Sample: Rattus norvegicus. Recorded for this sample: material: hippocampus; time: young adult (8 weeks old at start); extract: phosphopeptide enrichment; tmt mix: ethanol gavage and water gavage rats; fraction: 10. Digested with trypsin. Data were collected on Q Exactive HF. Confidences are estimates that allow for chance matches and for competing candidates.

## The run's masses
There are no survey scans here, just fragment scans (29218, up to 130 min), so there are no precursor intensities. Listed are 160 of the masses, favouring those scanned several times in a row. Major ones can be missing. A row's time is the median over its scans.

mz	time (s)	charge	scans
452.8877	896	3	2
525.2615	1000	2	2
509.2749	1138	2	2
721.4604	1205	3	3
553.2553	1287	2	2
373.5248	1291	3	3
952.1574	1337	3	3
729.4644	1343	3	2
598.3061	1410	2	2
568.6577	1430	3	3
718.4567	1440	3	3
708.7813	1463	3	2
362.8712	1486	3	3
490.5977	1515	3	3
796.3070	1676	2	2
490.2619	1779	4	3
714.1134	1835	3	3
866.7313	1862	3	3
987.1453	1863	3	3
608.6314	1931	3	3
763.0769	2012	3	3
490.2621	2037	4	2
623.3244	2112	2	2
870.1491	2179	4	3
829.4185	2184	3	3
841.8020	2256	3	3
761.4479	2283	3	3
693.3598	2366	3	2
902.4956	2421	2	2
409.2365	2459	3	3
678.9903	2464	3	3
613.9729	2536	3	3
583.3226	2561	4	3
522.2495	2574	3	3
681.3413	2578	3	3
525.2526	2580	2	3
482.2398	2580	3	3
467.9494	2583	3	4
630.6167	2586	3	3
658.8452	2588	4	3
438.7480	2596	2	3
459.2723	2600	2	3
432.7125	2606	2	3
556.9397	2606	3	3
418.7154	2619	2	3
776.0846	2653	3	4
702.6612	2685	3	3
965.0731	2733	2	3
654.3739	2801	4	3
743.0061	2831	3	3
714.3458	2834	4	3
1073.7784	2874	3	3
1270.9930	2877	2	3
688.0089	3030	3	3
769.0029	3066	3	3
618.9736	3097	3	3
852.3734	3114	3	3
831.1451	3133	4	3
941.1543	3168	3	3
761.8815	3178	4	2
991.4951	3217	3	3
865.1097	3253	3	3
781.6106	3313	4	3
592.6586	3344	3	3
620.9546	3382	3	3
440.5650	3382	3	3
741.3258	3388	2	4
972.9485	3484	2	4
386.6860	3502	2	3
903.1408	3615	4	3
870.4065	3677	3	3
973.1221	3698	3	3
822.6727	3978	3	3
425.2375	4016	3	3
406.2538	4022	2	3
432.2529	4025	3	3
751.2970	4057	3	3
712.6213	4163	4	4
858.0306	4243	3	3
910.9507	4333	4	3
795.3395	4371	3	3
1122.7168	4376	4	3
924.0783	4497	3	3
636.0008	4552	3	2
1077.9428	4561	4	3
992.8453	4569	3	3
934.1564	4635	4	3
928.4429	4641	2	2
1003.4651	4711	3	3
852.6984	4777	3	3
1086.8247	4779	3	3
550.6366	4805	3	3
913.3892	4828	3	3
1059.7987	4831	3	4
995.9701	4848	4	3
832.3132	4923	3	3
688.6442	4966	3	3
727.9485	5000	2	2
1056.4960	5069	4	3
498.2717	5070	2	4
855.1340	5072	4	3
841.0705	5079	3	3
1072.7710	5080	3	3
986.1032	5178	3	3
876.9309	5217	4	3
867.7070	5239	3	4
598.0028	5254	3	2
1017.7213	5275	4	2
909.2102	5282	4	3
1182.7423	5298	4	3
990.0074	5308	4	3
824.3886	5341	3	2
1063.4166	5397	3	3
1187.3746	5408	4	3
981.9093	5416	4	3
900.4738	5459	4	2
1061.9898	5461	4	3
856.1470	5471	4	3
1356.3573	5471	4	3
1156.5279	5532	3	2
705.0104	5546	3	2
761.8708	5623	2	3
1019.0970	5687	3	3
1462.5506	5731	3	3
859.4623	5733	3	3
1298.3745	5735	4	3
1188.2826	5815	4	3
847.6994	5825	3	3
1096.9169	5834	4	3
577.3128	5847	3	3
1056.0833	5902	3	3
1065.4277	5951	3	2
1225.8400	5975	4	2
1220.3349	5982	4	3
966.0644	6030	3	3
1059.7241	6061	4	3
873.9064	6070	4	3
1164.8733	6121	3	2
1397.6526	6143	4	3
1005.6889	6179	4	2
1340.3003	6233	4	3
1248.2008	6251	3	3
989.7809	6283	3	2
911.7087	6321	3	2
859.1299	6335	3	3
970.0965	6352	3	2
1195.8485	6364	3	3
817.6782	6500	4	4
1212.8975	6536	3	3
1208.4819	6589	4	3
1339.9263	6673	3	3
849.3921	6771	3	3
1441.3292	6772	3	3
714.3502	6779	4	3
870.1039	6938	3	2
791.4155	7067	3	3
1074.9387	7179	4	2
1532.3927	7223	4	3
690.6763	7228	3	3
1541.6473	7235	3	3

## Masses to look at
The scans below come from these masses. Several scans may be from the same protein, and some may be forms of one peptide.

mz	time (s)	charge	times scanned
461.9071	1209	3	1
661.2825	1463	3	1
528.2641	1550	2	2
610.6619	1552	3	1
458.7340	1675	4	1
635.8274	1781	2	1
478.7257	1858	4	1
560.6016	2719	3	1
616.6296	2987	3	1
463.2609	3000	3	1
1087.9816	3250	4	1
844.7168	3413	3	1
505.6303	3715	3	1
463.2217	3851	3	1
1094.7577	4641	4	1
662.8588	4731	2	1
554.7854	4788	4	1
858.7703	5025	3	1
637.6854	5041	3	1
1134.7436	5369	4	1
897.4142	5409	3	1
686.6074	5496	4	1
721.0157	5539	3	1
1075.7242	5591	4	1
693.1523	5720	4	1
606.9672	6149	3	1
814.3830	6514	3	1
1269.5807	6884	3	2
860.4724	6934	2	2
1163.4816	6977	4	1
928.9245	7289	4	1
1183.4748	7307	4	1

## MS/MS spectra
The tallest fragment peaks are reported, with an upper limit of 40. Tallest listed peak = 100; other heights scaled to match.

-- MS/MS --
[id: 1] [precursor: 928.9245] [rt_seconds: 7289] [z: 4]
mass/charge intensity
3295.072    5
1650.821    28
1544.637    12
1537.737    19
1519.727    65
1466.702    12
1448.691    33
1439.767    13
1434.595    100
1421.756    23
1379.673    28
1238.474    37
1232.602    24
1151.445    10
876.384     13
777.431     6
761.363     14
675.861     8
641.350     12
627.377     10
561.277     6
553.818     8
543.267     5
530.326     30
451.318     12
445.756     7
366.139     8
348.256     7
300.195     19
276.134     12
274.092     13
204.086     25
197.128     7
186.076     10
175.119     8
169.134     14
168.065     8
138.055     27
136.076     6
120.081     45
Candidates, best first:
#1 (+304.21)-GVS(+79.97)PPPS(+79.97)PFFSAILAAFQPVSC(+57.02)DDAEEAWR [fairly high]
Source protein: Furry-like protein (Fry, C0IXW6)
Peak labels: imm. F at 120.081, internal PV-CO at 169.134, y1 at 175.119, internal PV at 197.128, internal FQ at 276.134, b3-H3PO4 at 530.326, y4-H2O at 543.267, y4 at 561.277, b4-H3PO4 at 627.377, y6 at 761.363, y7 at 876.384, y9 at 1151.445, b9-H3PO4 at 1232.602, y10 at 1238.474, b10-H3PO4 at 1379.673, y12 at 1434.595, b11-H3PO4 at 1466.702, b12-H3PO4 at 1537.737, y13-H2O at 1544.637, b13-H3PO4 at 1650.821

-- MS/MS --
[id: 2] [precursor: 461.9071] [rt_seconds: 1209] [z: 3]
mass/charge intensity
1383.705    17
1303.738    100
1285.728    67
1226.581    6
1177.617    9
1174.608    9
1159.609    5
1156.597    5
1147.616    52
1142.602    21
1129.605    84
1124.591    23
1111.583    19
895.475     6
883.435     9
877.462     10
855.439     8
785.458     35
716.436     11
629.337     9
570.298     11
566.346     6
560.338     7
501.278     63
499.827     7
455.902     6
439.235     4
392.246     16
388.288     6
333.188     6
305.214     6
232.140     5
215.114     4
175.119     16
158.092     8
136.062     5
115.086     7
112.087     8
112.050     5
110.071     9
Candidates, best first:
#1 (+304.21)-SPARS(+79.97)PATGR [high]
Source protein: Hepatic and glial cell adhesion molecule (Hepacam, A0A8I6B3X3)
Peak labels: imm. R-NH3 at 112.087, y1-NH3 at 158.092, y1 at 175.119, y2-NH3 at 215.114, y2 at 232.140, cleaved tag at 305.214, y3 at 333.188, b1 at 392.246, precursor-H2O³⁺ at 455.902, y5 at 501.278, b3 at 560.338, y6-H3PO4 at 570.298, b4 at 716.436, b5-H3PO4 at 785.458, a5 at 855.439, b5 at 883.435, precursor at 1383.705

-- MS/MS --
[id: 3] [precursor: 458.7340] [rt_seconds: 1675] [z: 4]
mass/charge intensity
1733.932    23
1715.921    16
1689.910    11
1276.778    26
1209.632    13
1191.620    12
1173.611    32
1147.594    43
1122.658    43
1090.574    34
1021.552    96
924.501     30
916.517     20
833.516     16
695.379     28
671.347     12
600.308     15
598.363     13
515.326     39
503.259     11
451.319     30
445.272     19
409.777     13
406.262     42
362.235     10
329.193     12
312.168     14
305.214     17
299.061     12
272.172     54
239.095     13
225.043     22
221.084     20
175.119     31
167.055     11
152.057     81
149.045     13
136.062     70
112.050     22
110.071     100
Candidates, best first:
#1 (+304.21)-THTS(+79.97)PPRAPSSPGR [fairly high]
#2 (+304.21)-THT(+79.97)SPPRAPSSPGR [very low]
The fragments leave the site open.
Source protein: Hepatic and glial cell adhesion molecule (Hepacam, A0A8I6B3X3)
Peak labels for the first candidate: imm. H at 110.071, y1 at 175.119, cleaved tag at 305.214, y3-NH3 at 312.168, y3 at 329.193, b1 at 406.262, y5 at 503.259, a2 at 515.326, y6 at 600.308, y7 at 671.347, y9 at 924.501, y10 at 1021.552, y11-H3PO4 at 1090.574, y12-H3PO4 at 1191.620

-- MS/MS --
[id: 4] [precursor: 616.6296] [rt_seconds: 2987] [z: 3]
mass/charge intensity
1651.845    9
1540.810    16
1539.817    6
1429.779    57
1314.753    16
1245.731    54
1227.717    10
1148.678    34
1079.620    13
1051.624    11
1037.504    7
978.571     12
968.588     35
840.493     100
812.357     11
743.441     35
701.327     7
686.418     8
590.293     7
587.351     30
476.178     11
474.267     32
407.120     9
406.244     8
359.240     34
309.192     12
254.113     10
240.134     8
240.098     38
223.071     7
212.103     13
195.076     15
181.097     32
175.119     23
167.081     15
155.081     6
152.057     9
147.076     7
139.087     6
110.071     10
Candidates, best first: unknown

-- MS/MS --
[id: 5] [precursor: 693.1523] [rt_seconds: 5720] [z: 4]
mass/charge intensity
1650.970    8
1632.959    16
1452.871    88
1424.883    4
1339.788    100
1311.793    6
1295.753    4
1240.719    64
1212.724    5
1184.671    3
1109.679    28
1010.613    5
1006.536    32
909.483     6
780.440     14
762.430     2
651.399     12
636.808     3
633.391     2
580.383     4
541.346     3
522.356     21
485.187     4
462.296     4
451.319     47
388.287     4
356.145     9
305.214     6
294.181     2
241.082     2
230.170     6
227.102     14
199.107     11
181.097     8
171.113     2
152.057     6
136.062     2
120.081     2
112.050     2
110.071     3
Candidates, best first:
#1 (+304.21)-K(+304.21)GESVMVLPTLPEEEAK(+304.21) [high]
Source protein: Peroxiredoxin-6 (Prdx6, O35244)
Peak labels: internal PT-CO at 171.113, internal PT-H2O at 181.097, internal PT at 199.107, internal PE at 227.102, cleaved tag at 305.214, internal PEE at 356.145, y1 at 451.319, b3²⁺ at 462.296, internal PEEE at 485.187, y2 at 522.356, y3-H2O at 633.391, y3 at 651.399, y4-H2O at 762.430, y4 at 780.440, y5 at 909.483, y6 at 1006.536, b4 at 1010.613, b5 at 1109.679, a6 at 1212.724, b6 at 1240.719, a7 at 1311.793, b7 at 1339.788, a8 at 1424.883, b8 at 1452.871, b10-H2O at 1632.959, b10 at 1650.970

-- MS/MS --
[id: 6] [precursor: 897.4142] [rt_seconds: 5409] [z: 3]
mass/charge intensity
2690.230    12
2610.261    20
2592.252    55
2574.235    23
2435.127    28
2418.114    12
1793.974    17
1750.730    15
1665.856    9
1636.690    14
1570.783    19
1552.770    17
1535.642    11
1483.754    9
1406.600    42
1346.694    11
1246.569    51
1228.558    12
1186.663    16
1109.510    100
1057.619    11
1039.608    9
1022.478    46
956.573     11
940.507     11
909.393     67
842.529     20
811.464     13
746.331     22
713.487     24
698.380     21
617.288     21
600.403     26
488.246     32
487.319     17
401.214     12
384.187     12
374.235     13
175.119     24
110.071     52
Candidates, best first:
#1 (+304.21)-S(+79.97)LLLENTEC(+57.02)HSIYEESPER [high]
Source protein: WD repeat domain 47 (Wdr47, G3V9M3)
Peak labels: imm. H at 110.071, y1 at 175.119, y3-NH3 at 384.187, y3 at 401.214, b2-H3PO4 at 487.319, y4 at 488.246, b3-H3PO4 at 600.403, y5 at 617.288, b3 at 698.380, b4-H3PO4 at 713.487, y6 at 746.331, b4 at 811.464, b5-H3PO4 at 842.529, y7 at 909.393, b5 at 940.507, b6-H3PO4 at 956.573, y8 at 1022.478, b7-H3PO4 at 1057.619, y9 at 1109.510, b8-H3PO4 at 1186.663, y10-H2O at 1228.558, y10 at 1246.569, b9-H3PO4 at 1346.694, y11 at 1406.600, b10-H3PO4 at 1483.754, y12 at 1535.642, b11-H3PO4 at 1570.783, y13 at 1636.690, y14 at 1750.730, precursor at 2690.230

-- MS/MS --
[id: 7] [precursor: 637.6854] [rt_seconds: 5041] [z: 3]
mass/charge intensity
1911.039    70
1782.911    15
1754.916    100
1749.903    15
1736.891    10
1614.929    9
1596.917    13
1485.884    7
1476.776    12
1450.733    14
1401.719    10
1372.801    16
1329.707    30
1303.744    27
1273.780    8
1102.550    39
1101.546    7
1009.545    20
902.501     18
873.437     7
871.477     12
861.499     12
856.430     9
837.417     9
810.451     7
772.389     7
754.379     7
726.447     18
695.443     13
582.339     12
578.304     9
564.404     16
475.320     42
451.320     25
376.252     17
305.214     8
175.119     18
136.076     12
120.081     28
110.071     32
Candidates, best first:
#1 (+304.21)-RPQTDQAVEFFIR [high]
Source protein: Small ArfGAP 1 (Smap1, A0ABK0L9X6)
Peak labels: imm. F at 120.081, y1 at 175.119, cleaved tag at 305.214, y4 at 582.339, y6 at 810.451, b5 at 902.501, y8 at 1009.545, b9 at 1329.707, y12 at 1450.733, b10 at 1476.776, precursor at 1911.039

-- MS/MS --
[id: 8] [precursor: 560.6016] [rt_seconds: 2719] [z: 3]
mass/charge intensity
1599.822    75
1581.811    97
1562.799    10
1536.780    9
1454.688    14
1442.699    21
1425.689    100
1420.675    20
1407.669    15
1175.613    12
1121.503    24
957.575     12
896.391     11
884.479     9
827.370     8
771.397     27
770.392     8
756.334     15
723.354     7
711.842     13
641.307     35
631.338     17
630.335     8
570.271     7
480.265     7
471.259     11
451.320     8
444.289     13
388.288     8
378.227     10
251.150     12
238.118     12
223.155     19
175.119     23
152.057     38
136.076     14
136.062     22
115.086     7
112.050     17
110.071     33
Candidates, best first:
#1 (+304.21)-RPQS(+79.97)ADAYMTR [high]
Source protein: WD repeat domain 47 (Wdr47, G3V9M3)
Peak labels: imm. Y at 136.076, y1 at 175.119, b4-H3PO4²⁺ at 378.227, b6-H3PO4²⁺ at 471.259, y4 at 570.271, y5 at 641.307, y6 at 756.334, y7 at 827.370, y8-H3PO4 at 896.391, y10-H3PO4 at 1121.503, b8-H3PO4 at 1175.613

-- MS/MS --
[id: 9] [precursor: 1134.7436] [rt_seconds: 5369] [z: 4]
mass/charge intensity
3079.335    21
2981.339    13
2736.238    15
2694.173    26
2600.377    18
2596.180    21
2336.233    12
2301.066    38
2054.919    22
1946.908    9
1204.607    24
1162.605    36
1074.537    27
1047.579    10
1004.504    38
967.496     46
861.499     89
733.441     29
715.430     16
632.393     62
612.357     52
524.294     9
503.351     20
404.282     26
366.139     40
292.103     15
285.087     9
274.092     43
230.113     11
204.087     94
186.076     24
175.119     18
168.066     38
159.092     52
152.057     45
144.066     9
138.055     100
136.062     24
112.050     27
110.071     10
Candidates, best first:
#1 (+304.21)-VVETQWDVSSAAS(+79.97)PES(+79.97)PQEC(+57.02)ARPEEPAS(+79.97)PEEPPSRR [low]
#2 (+304.21)-VVETQWDVS(+79.97)SAASPES(+79.97)PQEC(+57.02)ARPEEPAS(+79.97)PEEPPSRR [very low]
#3 (+304.21)-VVETQWDVSS(+79.97)AASPES(+79.97)PQEC(+57.02)ARPEEPAS(+79.97)PEEPPSRR [very low]
#4 (+304.21)-VVETQWDVS(+79.97)SAAS(+79.97)PESPQEC(+57.02)ARPEEPAS(+79.97)PEEPPSRR [very low]
The fragments leave the site open.
Source protein: Kelch repeat and BTB domain containing 11 (Kbtbd11, D4A5J1)
Peak labels for the first candidate: imm. W at 159.092, y1 at 175.119, internal TQ at 230.113, b1 at 404.282, b2 at 503.351, y5 at 612.357, b3 at 632.393, b4-H2O at 715.430, b4 at 733.441, b5 at 861.499, y8 at 967.496, b6 at 1047.579, b7 at 1162.605, y11-H3PO4 at 1204.607, y17-H3PO4 at 1946.908, y20-H3PO4 at 2301.066, y23-H3PO4 at 2694.173

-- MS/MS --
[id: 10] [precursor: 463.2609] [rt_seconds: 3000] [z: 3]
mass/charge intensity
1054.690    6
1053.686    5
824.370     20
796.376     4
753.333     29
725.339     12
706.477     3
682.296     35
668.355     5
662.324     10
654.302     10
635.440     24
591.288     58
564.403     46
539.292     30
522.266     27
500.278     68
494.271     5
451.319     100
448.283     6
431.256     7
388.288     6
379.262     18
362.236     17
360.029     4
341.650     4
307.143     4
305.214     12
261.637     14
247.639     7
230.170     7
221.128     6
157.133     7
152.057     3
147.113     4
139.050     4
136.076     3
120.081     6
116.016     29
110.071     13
Candidates, best first:
#1 (+304.21)-GC(+57.02)C(+57.02)AALK(+304.21) [high]
Source protein: S-adenosylhomocysteine hydrolase-like protein 1 (Ahcyl1, B5DFN2)
Peak labels: cleaved tag at 305.214, b1 at 362.236, y1 at 451.319, a2 at 494.271, b2 at 522.266, y2 at 564.403, y3 at 635.440, a3 at 654.302, b3 at 682.296, y4 at 706.477, a4 at 725.339, b4 at 753.333, a5 at 796.376, b5 at 824.370

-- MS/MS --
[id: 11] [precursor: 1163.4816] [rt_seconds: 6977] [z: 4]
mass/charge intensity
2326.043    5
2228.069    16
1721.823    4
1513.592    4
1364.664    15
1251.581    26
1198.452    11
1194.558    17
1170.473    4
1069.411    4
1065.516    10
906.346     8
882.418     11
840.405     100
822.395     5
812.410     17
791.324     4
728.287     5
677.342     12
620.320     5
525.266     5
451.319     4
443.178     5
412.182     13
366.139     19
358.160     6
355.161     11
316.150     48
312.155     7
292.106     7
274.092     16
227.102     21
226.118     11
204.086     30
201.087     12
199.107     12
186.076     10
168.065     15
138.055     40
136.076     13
Candidates, best first:
#1 (+304.21)-GEEGYPQEGILEDMPVDPSS(+79.97)EAYEMPSEEGYQDYEPEA [very low]
#2 (+304.21)-GEEGYPQEGILEDMPVDPS(+79.97)SEAYEMPSEEGYQDYEPEA [very low]
#3 (+304.21)-GEEGYPQEGILEDMPVDPSSEAYEMPS(+79.97)EEGYQDYEPEA [very low]
#4 (+304.21)-GEEGYPQEGILEDMPVDPSSEAY(+79.97)EMPSEEGYQDYEPEA [very low]
The fragments leave the site open.
Source protein: Alpha-synuclein (Snca, P37377), if the peptide is right
Peak labels for the first candidate: imm. Y at 136.076, internal EP-CO at 199.107, y2-H2O at 201.087, internal PQ at 226.118, internal EP at 227.102, internal PVD at 312.155, y3 at 316.150, internal PQE at 355.161, internal LED at 358.160, internal PQEG at 412.182, internal PSEE at 443.178, internal PQEGI at 525.266, b3 at 620.320, b4 at 677.342, a5 at 812.410, b5-H2O at 822.395, b5 at 840.405, b7 at 1065.516, b8 at 1194.558, b9 at 1251.581, b10 at 1364.664, y13 at 1513.592, b13 at 1721.823

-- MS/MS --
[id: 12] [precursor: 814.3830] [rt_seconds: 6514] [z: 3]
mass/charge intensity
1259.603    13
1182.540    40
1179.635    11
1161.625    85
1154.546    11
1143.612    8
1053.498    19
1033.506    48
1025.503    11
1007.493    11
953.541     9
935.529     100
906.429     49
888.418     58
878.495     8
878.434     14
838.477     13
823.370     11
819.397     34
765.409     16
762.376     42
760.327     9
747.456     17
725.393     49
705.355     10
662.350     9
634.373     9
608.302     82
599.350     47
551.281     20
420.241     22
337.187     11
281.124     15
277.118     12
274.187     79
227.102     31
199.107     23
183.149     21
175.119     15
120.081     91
Candidates, best first:
#1 (+304.21)-DMGPGGSFEPEPLGS(+79.97)PLDVR [high]
Source protein: Kelch repeat and BTB domain containing 11 (Kbtbd11, D4A5J1)
Peak labels: imm. F at 120.081, y1 at 175.119, internal EP-CO at 199.107, internal EP at 227.102, y2 at 274.187, internal FE at 277.118, b1 at 420.241, b2 at 551.281, y5 at 599.350, b3 at 608.302, b4 at 705.355, y7-H3PO4 at 725.393, b5 at 762.376, b6 at 819.397, y7 at 823.370, y8-H3PO4 at 838.477, a7 at 878.434, b7-H2O at 888.418, b7 at 906.429, y9-H3PO4 at 935.529, a8 at 1025.503, y9 at 1033.506, b8 at 1053.498, a9 at 1154.546, y11-H3PO4 at 1161.625, b9 at 1182.540, y11 at 1259.603

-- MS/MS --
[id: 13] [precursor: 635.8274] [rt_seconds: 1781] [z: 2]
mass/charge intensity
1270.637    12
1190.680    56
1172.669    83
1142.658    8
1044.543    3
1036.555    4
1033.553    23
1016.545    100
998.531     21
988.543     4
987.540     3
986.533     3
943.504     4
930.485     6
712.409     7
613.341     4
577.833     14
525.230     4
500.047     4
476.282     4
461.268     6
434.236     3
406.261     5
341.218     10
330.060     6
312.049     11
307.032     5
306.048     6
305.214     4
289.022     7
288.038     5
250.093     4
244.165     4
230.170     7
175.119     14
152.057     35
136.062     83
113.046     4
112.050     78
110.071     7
Candidates, best first:
#1 (+304.21)-S(+79.97)SVHSTLR [medium]
#2 (+304.21)-SS(+79.97)VHSTLR [very low]
The fragments leave the site open.
Source protein: Isoform 2 of Plakophilin-2 (Pkp2, F1M7L9-2)
Peak labels for the first candidate: imm. H at 110.071, y1 at 175.119, cleaved tag at 305.214, b2-H3PO4 at 461.268, y4 at 476.282, y5 at 613.341, y6 at 712.409

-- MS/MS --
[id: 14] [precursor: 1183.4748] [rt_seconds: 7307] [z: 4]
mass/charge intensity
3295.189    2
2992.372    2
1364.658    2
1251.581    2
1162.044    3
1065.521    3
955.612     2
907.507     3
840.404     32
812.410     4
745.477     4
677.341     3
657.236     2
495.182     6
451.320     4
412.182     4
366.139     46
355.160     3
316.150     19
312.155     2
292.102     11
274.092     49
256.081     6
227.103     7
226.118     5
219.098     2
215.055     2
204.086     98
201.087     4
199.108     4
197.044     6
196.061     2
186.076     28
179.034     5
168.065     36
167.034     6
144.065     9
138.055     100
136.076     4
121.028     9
Candidates, best first:
#1 (+304.21)-GEEGYPQEGILEDMPVDPSS(+79.97)EAYEMPS(+79.97)EEGYQDYEPEA [very low]
#2 (+304.21)-GEEGYPQEGILEDMPVDPS(+79.97)SEAYEMPS(+79.97)EEGYQDYEPEA [very low]
#3 (+304.21)-GEEGYPQEGILEDMPVDPS(+79.97)S(+79.97)EAYEMPSEEGYQDYEPEA [very low]
The fragments leave the site open.
Source protein: Alpha-synuclein (Snca, P37377), if the peptide is right
Peak labels for the first candidate: imm. Y at 136.076, y2-H2O at 201.087, y2 at 219.098, y3 at 316.150, b4 at 677.341, a5 at 812.410, b5 at 840.404, b7 at 1065.521, b9 at 1251.581, b10 at 1364.658

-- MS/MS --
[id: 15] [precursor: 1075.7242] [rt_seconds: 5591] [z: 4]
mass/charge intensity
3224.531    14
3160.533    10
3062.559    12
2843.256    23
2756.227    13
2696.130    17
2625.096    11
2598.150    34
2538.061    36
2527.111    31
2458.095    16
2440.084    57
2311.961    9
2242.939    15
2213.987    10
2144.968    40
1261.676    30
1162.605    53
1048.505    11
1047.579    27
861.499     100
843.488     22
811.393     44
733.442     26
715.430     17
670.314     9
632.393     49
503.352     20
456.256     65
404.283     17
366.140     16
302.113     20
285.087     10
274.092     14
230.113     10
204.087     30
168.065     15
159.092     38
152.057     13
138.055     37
Candidates, best first:
#1 (+304.21)-VVETQWDVSSAASPES(+79.97)PQEC(+57.02)ARPEEPAS(+79.97)PEEPPSR [medium]
#2 (+304.21)-VVETQWDVSSAAS(+79.97)PESPQEC(+57.02)ARPEEPAS(+79.97)PEEPPSR [very low]
The fragments leave the site open.
Source protein: Kelch repeat and BTB domain containing 11 (Kbtbd11, D4A5J1)
Peak labels for the first candidate: imm. W at 159.092, internal TQ at 230.113, internal WD at 302.113, b1 at 404.283, y4 at 456.256, b2 at 503.352, b3 at 632.393, b4-H2O at 715.430, b4 at 733.442, y7 at 811.393, b5-H2O at 843.488, b5 at 861.499, b6 at 1047.579, y10-H3PO4 at 1048.505, b7 at 1162.605, b8 at 1261.676, y19-H3PO4 at 2144.968, y19 at 2242.939, y20-H3PO4 at 2311.961, y22-H3PO4 at 2538.061, y23-H3PO4 at 2625.096, y24-H3PO4 at 2696.130, b27-H3PO4 at 3224.531

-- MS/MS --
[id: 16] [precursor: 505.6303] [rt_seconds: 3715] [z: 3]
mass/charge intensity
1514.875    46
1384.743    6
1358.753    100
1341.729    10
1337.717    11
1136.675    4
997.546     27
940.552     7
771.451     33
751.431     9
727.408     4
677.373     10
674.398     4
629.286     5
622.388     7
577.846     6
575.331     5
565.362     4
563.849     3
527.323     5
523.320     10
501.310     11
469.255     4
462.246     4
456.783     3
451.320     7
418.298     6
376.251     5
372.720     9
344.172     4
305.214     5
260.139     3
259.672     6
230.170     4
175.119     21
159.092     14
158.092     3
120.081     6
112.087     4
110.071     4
Candidates, best first:
#1 (+304.21)-GRPEPVITWR [high]
Source protein: Limbic system-associated membrane protein (Lsamp, Q62813)
Peak labels: imm. R-NH3 at 112.087, y1-NH3 at 158.092, imm. W at 159.092, y1 at 175.119, b2²⁺ at 259.672, cleaved tag at 305.214, y2-NH3 at 344.172, b4²⁺ at 372.720, y3 at 462.246, b2-NH3 at 501.310, b7²⁺ at 527.323, y4 at 575.331, b8²⁺ at 577.846, y5 at 674.398, b4-NH3 at 727.408, y6 at 771.451, b6 at 940.552, y8 at 997.546, b8-H2O at 1136.675, precursor at 1514.875

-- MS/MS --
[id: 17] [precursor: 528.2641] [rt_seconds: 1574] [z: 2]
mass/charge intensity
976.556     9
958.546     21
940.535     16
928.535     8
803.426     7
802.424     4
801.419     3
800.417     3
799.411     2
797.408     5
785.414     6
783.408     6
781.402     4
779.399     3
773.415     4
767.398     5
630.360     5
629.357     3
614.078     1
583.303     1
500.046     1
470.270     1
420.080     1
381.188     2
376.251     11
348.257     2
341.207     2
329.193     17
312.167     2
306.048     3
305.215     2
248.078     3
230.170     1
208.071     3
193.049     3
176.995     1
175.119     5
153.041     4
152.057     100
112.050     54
Candidates, best first:
#1 (+304.21)-APSS(+79.97)PGR [medium]
#2 (+304.21)-APS(+79.97)SPGR [very low]
The fragments leave the site open.
Source protein: Hepatic and glial cell adhesion molecule (Hepacam, A0A8I6B3X3)
Peak labels for the first candidate: y1 at 175.119, cleaved tag at 305.215, y3-NH3 at 312.167, y3 at 329.193, a1 at 348.257, b1 at 376.251, b4-H3PO4 at 629.357

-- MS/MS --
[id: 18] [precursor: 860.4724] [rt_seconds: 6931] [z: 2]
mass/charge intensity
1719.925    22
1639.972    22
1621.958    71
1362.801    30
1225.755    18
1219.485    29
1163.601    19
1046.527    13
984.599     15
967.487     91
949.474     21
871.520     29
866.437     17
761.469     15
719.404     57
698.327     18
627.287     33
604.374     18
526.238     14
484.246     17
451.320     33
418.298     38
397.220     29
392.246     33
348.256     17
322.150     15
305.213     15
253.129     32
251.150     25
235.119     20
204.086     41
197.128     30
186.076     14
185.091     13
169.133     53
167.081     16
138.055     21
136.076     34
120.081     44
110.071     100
Candidates, best first:
#1 (+304.21)-SPSS(+79.97)LLIAGLHLQ [low]
#2 (+304.21)-SPS(+79.97)SLLIAGLHLQ [low]
The fragments leave the site open.
Source protein: Fam91a1 protein (Fam91a1, B2RYP3)
Peak labels for the first candidate: imm. H at 110.071, cleaved tag at 305.213, b1 at 392.246, y3 at 397.220, b6-H3PO4 at 871.520, b7-H3PO4 at 984.599, b10-H3PO4 at 1225.755, b11-H3PO4 at 1362.801

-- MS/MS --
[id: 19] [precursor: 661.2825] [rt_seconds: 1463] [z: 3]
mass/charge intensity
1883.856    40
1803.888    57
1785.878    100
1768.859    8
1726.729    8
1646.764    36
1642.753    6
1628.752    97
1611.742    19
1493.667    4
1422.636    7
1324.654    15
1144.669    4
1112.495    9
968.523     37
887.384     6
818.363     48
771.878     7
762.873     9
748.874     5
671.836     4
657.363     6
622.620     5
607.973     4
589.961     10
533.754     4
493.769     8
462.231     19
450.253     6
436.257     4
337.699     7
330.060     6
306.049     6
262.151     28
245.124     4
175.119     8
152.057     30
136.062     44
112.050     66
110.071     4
Candidates, best first:
#1 (+304.21)-S(+79.97)GSRPQS(+79.97)PSGDAESR [medium]
#2 (+304.21)-SGS(+79.97)RPQS(+79.97)PSGDAESR [very low]
The fragments leave the site open.
Source protein: Kelch repeat and BTB domain containing 11 (Kbtbd11, D4A5J1)
Peak labels for the first candidate: y1 at 175.119, y2-NH3 at 245.124, y2 at 262.151, b4-H3PO4²⁺ at 337.699, b6-H3PO4²⁺ at 450.253, y4 at 462.231, b7-H3PO4²⁺ at 533.754, y8 at 818.363, y9-H3PO4 at 887.384, y11-H3PO4 at 1112.495, b11-H3PO4 at 1422.636, b12-H3PO4 at 1493.667

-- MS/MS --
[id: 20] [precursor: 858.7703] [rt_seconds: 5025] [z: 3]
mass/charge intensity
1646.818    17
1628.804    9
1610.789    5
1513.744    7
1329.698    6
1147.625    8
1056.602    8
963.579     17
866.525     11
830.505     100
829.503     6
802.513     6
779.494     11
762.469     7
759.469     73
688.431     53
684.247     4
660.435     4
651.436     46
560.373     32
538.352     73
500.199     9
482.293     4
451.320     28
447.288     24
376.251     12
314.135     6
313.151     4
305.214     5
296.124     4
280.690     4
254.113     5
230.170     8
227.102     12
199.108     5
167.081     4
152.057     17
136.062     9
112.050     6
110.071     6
Candidates, best first:
#1 (+304.21)-AALQAAPESADDS(+79.97)PSQLSK(+304.21) [high]
Source protein: Forkhead box O3a (Predicted) (Foxo3, A6K6Z2)
Peak labels: internal PE-CO at 199.108, internal PE at 227.102, internal PES-H2O at 296.124, cleaved tag at 305.214, internal PSQ at 313.151, internal PES at 314.135, b1 at 376.251, b2 at 447.288, y1 at 451.320, y6²⁺ at 482.293, internal PESAD at 500.199, y2 at 538.352, b3 at 560.373, y3 at 651.436, a4 at 660.435, b4 at 688.431, b5 at 759.469, y4-NH3 at 762.469, y4 at 779.494, a6 at 802.513, b6 at 830.505, y5 at 866.525, y6 at 963.579, b8 at 1056.602, y8-H3PO4 at 1147.625, b11 at 1329.698, b13-H3PO4 at 1513.744, b14-H3PO4 at 1610.789, y13-H3PO4 at 1646.818

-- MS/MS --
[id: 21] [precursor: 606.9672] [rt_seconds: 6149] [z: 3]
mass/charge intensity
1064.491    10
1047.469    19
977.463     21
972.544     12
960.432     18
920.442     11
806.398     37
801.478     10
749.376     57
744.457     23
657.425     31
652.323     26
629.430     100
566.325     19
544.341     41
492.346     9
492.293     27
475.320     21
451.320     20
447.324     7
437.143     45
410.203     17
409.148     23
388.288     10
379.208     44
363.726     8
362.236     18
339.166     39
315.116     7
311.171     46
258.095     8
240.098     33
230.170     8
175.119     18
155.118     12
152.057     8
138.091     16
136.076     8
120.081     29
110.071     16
Candidates, best first:
#1 (+304.21)-GLS(+79.97)ISGNGPC(+57.02)LGFR [high]
Source protein: Long-chain-fatty-acid--CoA ligase 6 (Acsl6, P33124)
Peak labels: imm. F at 120.081, y1 at 175.119, b1 at 362.236, y3 at 379.208, a2 at 447.324, b2 at 475.320, y4 at 492.293, b3-H3PO4 at 544.341, y5 at 652.323, b4-H3PO4 at 657.425, b5-H3PO4 at 744.457, y6 at 749.376, b6-H3PO4 at 801.478, y7 at 806.398, y8 at 920.442, y9-NH3 at 960.432, b8-H3PO4 at 972.544, y9 at 977.463, y10-NH3 at 1047.469, y10 at 1064.491

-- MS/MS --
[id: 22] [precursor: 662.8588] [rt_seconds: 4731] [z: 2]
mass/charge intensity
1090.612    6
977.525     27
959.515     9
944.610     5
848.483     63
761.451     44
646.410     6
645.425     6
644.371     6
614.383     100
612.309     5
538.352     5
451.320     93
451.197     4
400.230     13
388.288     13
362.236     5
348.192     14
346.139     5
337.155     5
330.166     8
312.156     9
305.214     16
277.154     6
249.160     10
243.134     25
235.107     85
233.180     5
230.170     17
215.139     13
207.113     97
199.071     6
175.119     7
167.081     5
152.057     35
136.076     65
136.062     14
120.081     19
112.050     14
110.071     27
Candidates, best first:
#1 AYLESFYK(+304.21) [high]
Source protein: ATPase H+ transporting V0 subunit D1 (Atp6v0d1, F7FFW7)
Peak labels: imm. F at 120.081, imm. Y at 136.076, a2 at 207.113, internal LE-CO at 215.139, b2 at 235.107, internal LE at 243.134, internal YL-CO at 249.160, internal YL at 277.154, cleaved tag at 305.214, internal LES-H2O at 312.156, internal LES at 330.166, b3 at 348.192, y1 at 451.320, y2 at 614.383, y3 at 761.451, y4 at 848.483, y5-H2O at 959.515, y5 at 977.525, y6 at 1090.612

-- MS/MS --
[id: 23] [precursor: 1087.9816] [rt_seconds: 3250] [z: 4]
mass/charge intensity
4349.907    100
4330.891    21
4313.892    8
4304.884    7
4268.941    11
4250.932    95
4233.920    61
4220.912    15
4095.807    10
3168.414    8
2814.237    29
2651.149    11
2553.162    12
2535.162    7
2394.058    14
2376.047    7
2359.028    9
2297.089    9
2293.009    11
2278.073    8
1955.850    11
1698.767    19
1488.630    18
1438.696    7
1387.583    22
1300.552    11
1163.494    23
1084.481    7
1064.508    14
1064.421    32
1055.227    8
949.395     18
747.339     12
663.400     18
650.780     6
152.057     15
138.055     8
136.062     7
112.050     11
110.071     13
Candidates, best first:
#1 (+304.21)-GSLTPSSSSSSSS(+79.97)PSRDTAETPC(+57.02)PLTSHVDSDSSSSHSR [very low]
#2 (+304.21)-GSLTPS(+79.97)SSSSSSSPSRDTAETPC(+57.02)PLTSHVDSDSSSSHSR [very low]
#3 (+304.21)-GSLTPSS(+79.97)SSSSSSPSRDTAETPC(+57.02)PLTSHVDSDSSSSHSR [very low]
#4 (+304.21)-GSLTPSSS(+79.97)SSSSSPSRDTAETPC(+57.02)PLTSHVDSDSSSSHSR [very low]
The fragments leave the site open.
Source protein: Sprouty-related, EVH1 domain containing 3 (Spred3, A0ABK0LXY1), if the peptide is right
Peak labels for the first candidate: imm. H at 110.071, y12²⁺ at 650.780, b4 at 663.400, y7 at 747.339, y9 at 949.395, y10 at 1064.421, y11 at 1163.494, y12 at 1300.552, y13 at 1387.583, b13-H3PO4 at 1438.696, y14 at 1488.630, y16 at 1698.767, y18 at 1955.850, b20 at 2293.009, b21-H2O at 2376.047, b21 at 2394.058, b23-H3PO4 at 2553.162, b23 at 2651.149, b28-H2O at 3168.414

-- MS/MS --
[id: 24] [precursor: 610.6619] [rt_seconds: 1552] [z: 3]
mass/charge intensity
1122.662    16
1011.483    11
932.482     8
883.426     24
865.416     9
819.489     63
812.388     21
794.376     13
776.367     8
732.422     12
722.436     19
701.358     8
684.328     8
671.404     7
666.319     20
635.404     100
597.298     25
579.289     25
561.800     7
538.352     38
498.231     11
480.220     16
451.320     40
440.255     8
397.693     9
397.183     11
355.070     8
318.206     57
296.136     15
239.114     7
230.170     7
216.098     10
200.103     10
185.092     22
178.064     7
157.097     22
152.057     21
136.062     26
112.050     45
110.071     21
Candidates, best first:
#1 SAHTTVSQAQPSPSK(+304.21) [high]
Source protein: NCK interacting protein with SH3 domain (Nckipsd, D3ZWX4)
Peak labels: imm. H at 110.071, internal PS-CO at 157.097, internal PS at 185.092, internal QA at 200.103, internal SQ at 216.098, internal HT at 239.114, b3 at 296.136, y3²⁺ at 318.206, b4 at 397.183, b8-H2O²⁺ at 397.693, y1 at 451.320, b5-H2O at 480.220, b5 at 498.231, y2 at 538.352, b6-H2O at 579.289, b6 at 597.298, y3 at 635.404, b7-H2O at 666.319, b7 at 684.328, y4 at 722.436, b8-H2O at 794.376, b8 at 812.388, y5 at 819.489, b9-H2O at 865.416, b9 at 883.426, b10 at 1011.483

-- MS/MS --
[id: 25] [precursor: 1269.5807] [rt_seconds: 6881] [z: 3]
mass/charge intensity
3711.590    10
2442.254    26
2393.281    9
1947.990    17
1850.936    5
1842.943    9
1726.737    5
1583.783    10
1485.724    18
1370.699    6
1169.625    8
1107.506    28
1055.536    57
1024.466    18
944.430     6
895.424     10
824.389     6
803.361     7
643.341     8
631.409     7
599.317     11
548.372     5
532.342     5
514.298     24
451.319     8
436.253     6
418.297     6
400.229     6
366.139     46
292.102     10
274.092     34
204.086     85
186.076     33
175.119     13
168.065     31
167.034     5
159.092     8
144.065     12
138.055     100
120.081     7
Candidates, best first:
#1 (+304.21)-SC(+57.02)GTNAET(+79.97)PSGDDFSLSLVDSNLPSEVEPELR [medium]
#2 (+304.21)-SC(+57.02)GTNAETPS(+79.97)GDDFSLSLVDSNLPSEVEPELR [very low]
The fragments leave the site open.
Source protein: Similar to human chromosome 17 open reading frame 75 (C10h17orf75, D3ZEJ9), if the peptide is right
Peak labels for the first candidate: imm. F at 120.081, y1 at 175.119, y4 at 514.298, y5 at 643.341, b5 at 824.389, b6 at 895.424, b7 at 1024.466, y9 at 1055.536, b8-H3PO4 at 1107.506, y14 at 1583.783

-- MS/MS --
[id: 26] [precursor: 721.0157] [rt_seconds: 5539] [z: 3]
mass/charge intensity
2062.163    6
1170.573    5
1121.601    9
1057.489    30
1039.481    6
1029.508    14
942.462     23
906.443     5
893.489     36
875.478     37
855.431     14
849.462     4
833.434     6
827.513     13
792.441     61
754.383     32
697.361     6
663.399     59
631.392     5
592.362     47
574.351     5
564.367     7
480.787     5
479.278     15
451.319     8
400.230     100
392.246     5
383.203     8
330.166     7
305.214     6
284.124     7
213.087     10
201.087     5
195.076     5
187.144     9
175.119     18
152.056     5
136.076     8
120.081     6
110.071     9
Candidates, best first:
#1 (+304.21)-SSLAETLDSTGS(+79.97)LDPQR [high]
Source protein: Solute carrier family 23 member 2 (Slc23a2, Q9WTW8)
Peak labels: y1 at 175.119, internal AE at 201.087, internal DP at 213.087, cleaved tag at 305.214, internal TLD at 330.166, y3-NH3 at 383.203, b1 at 392.246, y3 at 400.230, b2 at 479.278, a3 at 564.367, b3-H2O at 574.351, b3 at 592.362, b4 at 663.399, y6-H3PO4 at 697.361, y7-H3PO4 at 754.383, b5 at 792.441, y8-H3PO4 at 855.431, b6-H2O at 875.478, b6 at 893.489, y9-H3PO4 at 942.462, y10-H3PO4 at 1057.489, b8 at 1121.601, y11-H3PO4 at 1170.573

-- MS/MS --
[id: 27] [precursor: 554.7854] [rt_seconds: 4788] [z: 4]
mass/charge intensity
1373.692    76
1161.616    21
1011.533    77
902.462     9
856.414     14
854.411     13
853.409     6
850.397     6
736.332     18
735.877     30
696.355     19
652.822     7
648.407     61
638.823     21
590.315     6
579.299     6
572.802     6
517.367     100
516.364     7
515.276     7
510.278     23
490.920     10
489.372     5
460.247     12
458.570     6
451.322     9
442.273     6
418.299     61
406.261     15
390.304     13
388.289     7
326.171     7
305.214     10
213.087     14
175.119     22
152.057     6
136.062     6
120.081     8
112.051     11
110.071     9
Candidates, best first:
#1 (+304.21)-IVMPPDLEPSRS(+79.97)PTHR [fairly high]
#2 (+304.21)-IVMPPDLEPS(+79.97)RSPTHR [very low]
The fragments leave the site open.
Source protein: peptidylprolyl isomerase (Nktr, A0A8I6A540)
Peak labels for the first candidate: imm. H at 110.071, y1 at 175.119, internal PD at 213.087, cleaved tag at 305.214, internal PDL at 326.171, a1 at 390.304, b1 at 418.299, y8-H3PO4²⁺ at 460.247, a2 at 489.372, y4 at 510.278, b2 at 517.367, y5-H3PO4 at 579.299, y11-H3PO4²⁺ at 638.823, b3 at 648.407, y13-H3PO4²⁺ at 735.877, y12²⁺ at 736.332, b13²⁺ at 902.462, y10-H3PO4 at 1161.616, y12-H3PO4 at 1373.692

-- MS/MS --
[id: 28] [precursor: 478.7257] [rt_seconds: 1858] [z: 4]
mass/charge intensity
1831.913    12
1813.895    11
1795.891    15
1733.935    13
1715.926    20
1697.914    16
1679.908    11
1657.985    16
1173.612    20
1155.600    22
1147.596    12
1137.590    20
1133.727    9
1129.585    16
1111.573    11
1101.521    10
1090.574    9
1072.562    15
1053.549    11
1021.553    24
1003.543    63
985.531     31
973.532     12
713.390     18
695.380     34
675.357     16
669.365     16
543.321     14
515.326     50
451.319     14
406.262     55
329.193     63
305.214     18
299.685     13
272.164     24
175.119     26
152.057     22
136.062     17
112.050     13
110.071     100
Candidates, best first:
#1 (+304.21)-THTS(+79.97)PPRAPSS(+79.97)PGR [very low]
#2 (+304.21)-THT(+79.97)SPPRAPSS(+79.97)PGR [very low]
#3 (+304.21)-THTS(+79.97)PPRAPS(+79.97)SPGR [very low]
#4 (+304.21)-THT(+79.97)SPPRAPS(+79.97)SPGR [very low]
The fragments leave the site open.
Source protein: Hepatic and glial cell adhesion molecule (Hepacam, A0A8I6B3X3)
Peak labels for the first candidate: imm. H at 110.071, y1 at 175.119, b2²⁺ at 272.164, cleaved tag at 305.214, y3 at 329.193, b1 at 406.262, a2 at 515.326, b2 at 543.321, b4-H3PO4 at 713.390, y10-H3PO4 at 1003.543, y10 at 1101.521

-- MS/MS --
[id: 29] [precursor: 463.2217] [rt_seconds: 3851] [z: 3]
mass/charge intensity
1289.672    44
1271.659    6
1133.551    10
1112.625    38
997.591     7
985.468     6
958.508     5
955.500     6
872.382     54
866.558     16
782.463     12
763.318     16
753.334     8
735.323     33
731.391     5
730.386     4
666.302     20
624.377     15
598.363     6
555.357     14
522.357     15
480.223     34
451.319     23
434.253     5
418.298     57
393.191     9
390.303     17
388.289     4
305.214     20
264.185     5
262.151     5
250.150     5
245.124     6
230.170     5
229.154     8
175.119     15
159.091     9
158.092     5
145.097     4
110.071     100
Candidates, best first:
#1 (+304.21)-LHS(+79.97)WSMSR [high]
Source protein: Vasoactive intestinal polypeptide receptor 2 (Vipr2, P35000)
Peak labels: imm. H at 110.071, y1-NH3 at 158.092, imm. W at 159.091, y1 at 175.119, y2-NH3 at 245.124, y2 at 262.151, cleaved tag at 305.214, a1 at 390.303, y3 at 393.191, b1 at 418.298, y4 at 480.223, b2 at 555.357, b3-H3PO4 at 624.377, y5 at 666.302, y6-H3PO4 at 735.323, y7-H3PO4 at 872.382

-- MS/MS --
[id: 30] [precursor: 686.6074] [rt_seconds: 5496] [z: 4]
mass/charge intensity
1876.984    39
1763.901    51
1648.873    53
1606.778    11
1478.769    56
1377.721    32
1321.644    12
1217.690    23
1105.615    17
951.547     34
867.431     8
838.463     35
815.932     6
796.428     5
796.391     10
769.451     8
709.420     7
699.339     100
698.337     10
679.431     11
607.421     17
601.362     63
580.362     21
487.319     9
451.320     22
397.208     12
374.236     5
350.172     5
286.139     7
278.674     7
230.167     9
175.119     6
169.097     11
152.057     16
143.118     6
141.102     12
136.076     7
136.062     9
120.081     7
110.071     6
Candidates, best first:
#1 (+304.21)-S(+79.97)LNPALDGLTC(+57.02)GLTSHDK(+304.21)R [high]
Source protein: WD repeat domain 47 (Wdr47, G3V9M3)
Peak labels: imm. H at 110.071, internal PA-CO at 141.102, internal PA at 169.097, y1 at 175.119, internal LDG at 286.139, internal PALD at 397.208, b2-H3PO4 at 487.319, b3-H3PO4 at 601.362, y2 at 607.421, b3 at 699.339, b5-H3PO4 at 769.451, b4 at 796.391, y11²⁺ at 796.428, y12-H2O²⁺ at 815.932, b5 at 867.431, y8 at 1217.690, y9 at 1377.721, y10 at 1478.769, y12 at 1648.873, y13 at 1763.901, y14 at 1876.984

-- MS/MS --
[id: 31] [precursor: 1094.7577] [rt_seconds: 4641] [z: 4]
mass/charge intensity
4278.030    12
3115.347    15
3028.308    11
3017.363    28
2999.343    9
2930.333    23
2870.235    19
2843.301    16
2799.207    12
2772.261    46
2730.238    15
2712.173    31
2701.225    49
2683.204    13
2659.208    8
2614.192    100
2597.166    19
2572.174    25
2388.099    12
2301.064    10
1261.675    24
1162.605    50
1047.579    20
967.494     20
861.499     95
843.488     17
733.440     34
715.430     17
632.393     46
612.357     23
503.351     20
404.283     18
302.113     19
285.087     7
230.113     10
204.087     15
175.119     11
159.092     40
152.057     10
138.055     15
Candidates, best first:
#1 (+304.21)-VVETQWDVSSAASPESPQEC(+57.02)ARPEEPAS(+79.97)PEEPPSRR [medium]
#2 (+304.21)-VVETQWDVSSAASPES(+79.97)PQEC(+57.02)ARPEEPASPEEPPSRR [very low]
The fragments leave the site open.
Source protein: Kelch repeat and BTB domain containing 11 (Kbtbd11, D4A5J1)
Peak labels for the first candidate: imm. W at 159.092, y1 at 175.119, internal TQ at 230.113, internal WD at 302.113, b1 at 404.283, b2 at 503.351, y5 at 612.357, b3 at 632.393, b4-H2O at 715.430, b4 at 733.440, b5-H2O at 843.488, b5 at 861.499, y8 at 967.494, b6 at 1047.579, b7 at 1162.605, b8 at 1261.675, y20-H3PO4 at 2301.064, y21-H3PO4 at 2388.099, y23-H3PO4 at 2614.192, y24-H3PO4 at 2701.225, y23 at 2712.173, y25-H3PO4 at 2772.261, y24 at 2799.207, y26-H3PO4 at 2843.301, y25 at 2870.235, y27-H3PO4 at 2930.333, y28-H3PO4 at 3017.363, y27 at 3028.308, y28 at 3115.347

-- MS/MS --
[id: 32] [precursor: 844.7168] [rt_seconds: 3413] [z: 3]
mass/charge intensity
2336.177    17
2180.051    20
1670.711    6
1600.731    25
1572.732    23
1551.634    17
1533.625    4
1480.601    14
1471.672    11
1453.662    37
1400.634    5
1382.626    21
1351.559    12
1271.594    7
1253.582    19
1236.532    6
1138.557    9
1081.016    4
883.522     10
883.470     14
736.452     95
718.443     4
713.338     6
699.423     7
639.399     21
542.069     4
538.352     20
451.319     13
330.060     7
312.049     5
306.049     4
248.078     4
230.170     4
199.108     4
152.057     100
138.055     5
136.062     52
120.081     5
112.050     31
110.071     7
Candidates, best first:
#1 (+304.21)-RTHS(+79.97)DAS(+79.97)DDEAFPTSK(+304.21) [high]
Source protein: Rho GTPase-activating protein 5 (Arhgap5, A6HBI5)
Peak labels: imm. H at 110.071, imm. F at 120.081, y1 at 451.319, y2 at 538.352, y3 at 639.399, b3 at 699.423, y4-H2O at 718.443, y4 at 736.452, b5-H3PO4 at 883.470, y5 at 883.522, b8-H3PO4 at 1236.532, b9-H3PO4 at 1351.559, b10-H3PO4 at 1480.601, b11-H3PO4 at 1551.634

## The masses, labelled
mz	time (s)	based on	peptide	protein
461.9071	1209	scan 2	(+304.21)-SPARS(+79.97)PATGR	Hepacam
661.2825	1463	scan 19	(+304.21)-S(+79.97)GSRPQS(+79.97)PSGDAESR (site uncertain)	Kbtbd11
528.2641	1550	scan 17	(+304.21)-APSS(+79.97)PGR (site uncertain)	Hepacam
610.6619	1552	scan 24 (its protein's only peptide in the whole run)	SAHTTVSQAQPSPSK(+304.21)	Nckipsd (rests on one peptide)
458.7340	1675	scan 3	(+304.21)-THTS(+79.97)PPRAPSSPGR (site uncertain)	Hepacam
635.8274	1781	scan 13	(+304.21)-S(+79.97)SVHSTLR (site uncertain)	Pkp2
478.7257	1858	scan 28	(+304.21)-THTS(+79.97)PPRAPSS(+79.97)PGR (site uncertain)	Hepacam
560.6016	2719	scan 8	(+304.21)-RPQS(+79.97)ADAYMTR	Wdr47
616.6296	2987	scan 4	not assigned	-
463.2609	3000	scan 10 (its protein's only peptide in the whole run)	(+304.21)-GC(+57.02)C(+57.02)AALK(+304.21)	Ahcyl1 (rests on one peptide)
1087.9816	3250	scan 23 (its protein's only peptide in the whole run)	(+304.21)-GSLTPSSSSSSSS(+79.97)PSRDTAETPC(+57.02)PLTSHVDSDSSSSHSR (only a guess)	Spred3, if the peptide is right (rests on one peptide)
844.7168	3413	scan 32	(+304.21)-RTHS(+79.97)DAS(+79.97)DDEAFPTSK(+304.21)	Arhgap5
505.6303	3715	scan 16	(+304.21)-GRPEPVITWR	Lsamp
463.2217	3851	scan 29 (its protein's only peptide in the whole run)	(+304.21)-LHS(+79.97)WSMSR	Vipr2 (rests on one peptide)
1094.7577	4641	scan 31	(+304.21)-VVETQWDVSSAASPESPQEC(+57.02)ARPEEPAS(+79.97)PEEPPSRR (site uncertain)	Kbtbd11
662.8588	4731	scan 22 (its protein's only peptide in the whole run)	AYLESFYK(+304.21)	Atp6v0d1 (rests on one peptide)
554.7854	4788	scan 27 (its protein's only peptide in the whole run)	(+304.21)-IVMPPDLEPSRS(+79.97)PTHR (site uncertain)	Nktr (rests on one peptide)
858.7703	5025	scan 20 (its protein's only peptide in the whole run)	(+304.21)-AALQAAPESADDS(+79.97)PSQLSK(+304.21)	Foxo3 (rests on one peptide)
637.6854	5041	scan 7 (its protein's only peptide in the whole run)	(+304.21)-RPQTDQAVEFFIR	Smap1 (rests on one peptide)
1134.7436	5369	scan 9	(+304.21)-VVETQWDVSSAAS(+79.97)PES(+79.97)PQEC(+57.02)ARPEEPAS(+79.97)PEEPPSRR (site uncertain)	Kbtbd11
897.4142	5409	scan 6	(+304.21)-S(+79.97)LLLENTEC(+57.02)HSIYEESPER	Wdr47
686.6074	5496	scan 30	(+304.21)-S(+79.97)LNPALDGLTC(+57.02)GLTSHDK(+304.21)R	Wdr47
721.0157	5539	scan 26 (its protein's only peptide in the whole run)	(+304.21)-SSLAETLDSTGS(+79.97)LDPQR	Slc23a2 (rests on one peptide)
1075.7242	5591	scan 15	(+304.21)-VVETQWDVSSAASPES(+79.97)PQEC(+57.02)ARPEEPAS(+79.97)PEEPPSR (site uncertain)	Kbtbd11
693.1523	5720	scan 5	(+304.21)-K(+304.21)GESVMVLPTLPEEEAK(+304.21)	Prdx6
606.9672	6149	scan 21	(+304.21)-GLS(+79.97)ISGNGPC(+57.02)LGFR	Acsl6
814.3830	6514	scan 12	(+304.21)-DMGPGGSFEPEPLGS(+79.97)PLDVR	Kbtbd11
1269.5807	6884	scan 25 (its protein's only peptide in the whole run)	(+304.21)-SC(+57.02)GTNAET(+79.97)PSGDDFSLSLVDSNLPSEVEPELR (uncertain)	C10h17orf75, if the peptide is right (rests on one peptide)
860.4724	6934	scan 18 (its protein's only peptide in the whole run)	(+304.21)-SPSS(+79.97)LLIAGLHLQ (site uncertain)	Fam91a1 (rests on one peptide)
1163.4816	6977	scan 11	(+304.21)-GEEGYPQEGILEDMPVDPSS(+79.97)EAYEMPSEEGYQDYEPEA (only a guess)	Snca, if the peptide is right
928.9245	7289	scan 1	(+304.21)-GVS(+79.97)PPPS(+79.97)PFFSAILAAFQPVSC(+57.02)DDAEEAWR	Fry
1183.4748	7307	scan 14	(+304.21)-GEEGYPQEGILEDMPVDPSS(+79.97)EAYEMPS(+79.97)EEGYQDYEPEA (only a guess)	Snca, if the peptide is right

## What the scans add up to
- Scans 2, 3, 17 and 28: 3 peptides of Hepatic and glial cell adhesion molecule (Hepacam, A0A8I6B3X3). These scans cover residues 366-389 of its 418 residues.
- Scans 6, 8 and 30: 3 peptides of WD repeat domain 47 (Wdr47, G3V9M3). These scans cover residues 308-337 and 366-384 of its 928 residues.
- Scans 9, 12, 15, 19 and 31: 4 peptides of Kelch repeat and BTB domain containing 11 (Kbtbd11, D4A5J1). These scans cover residues 80-115, 314-328 and 592-611 of its 633 residues.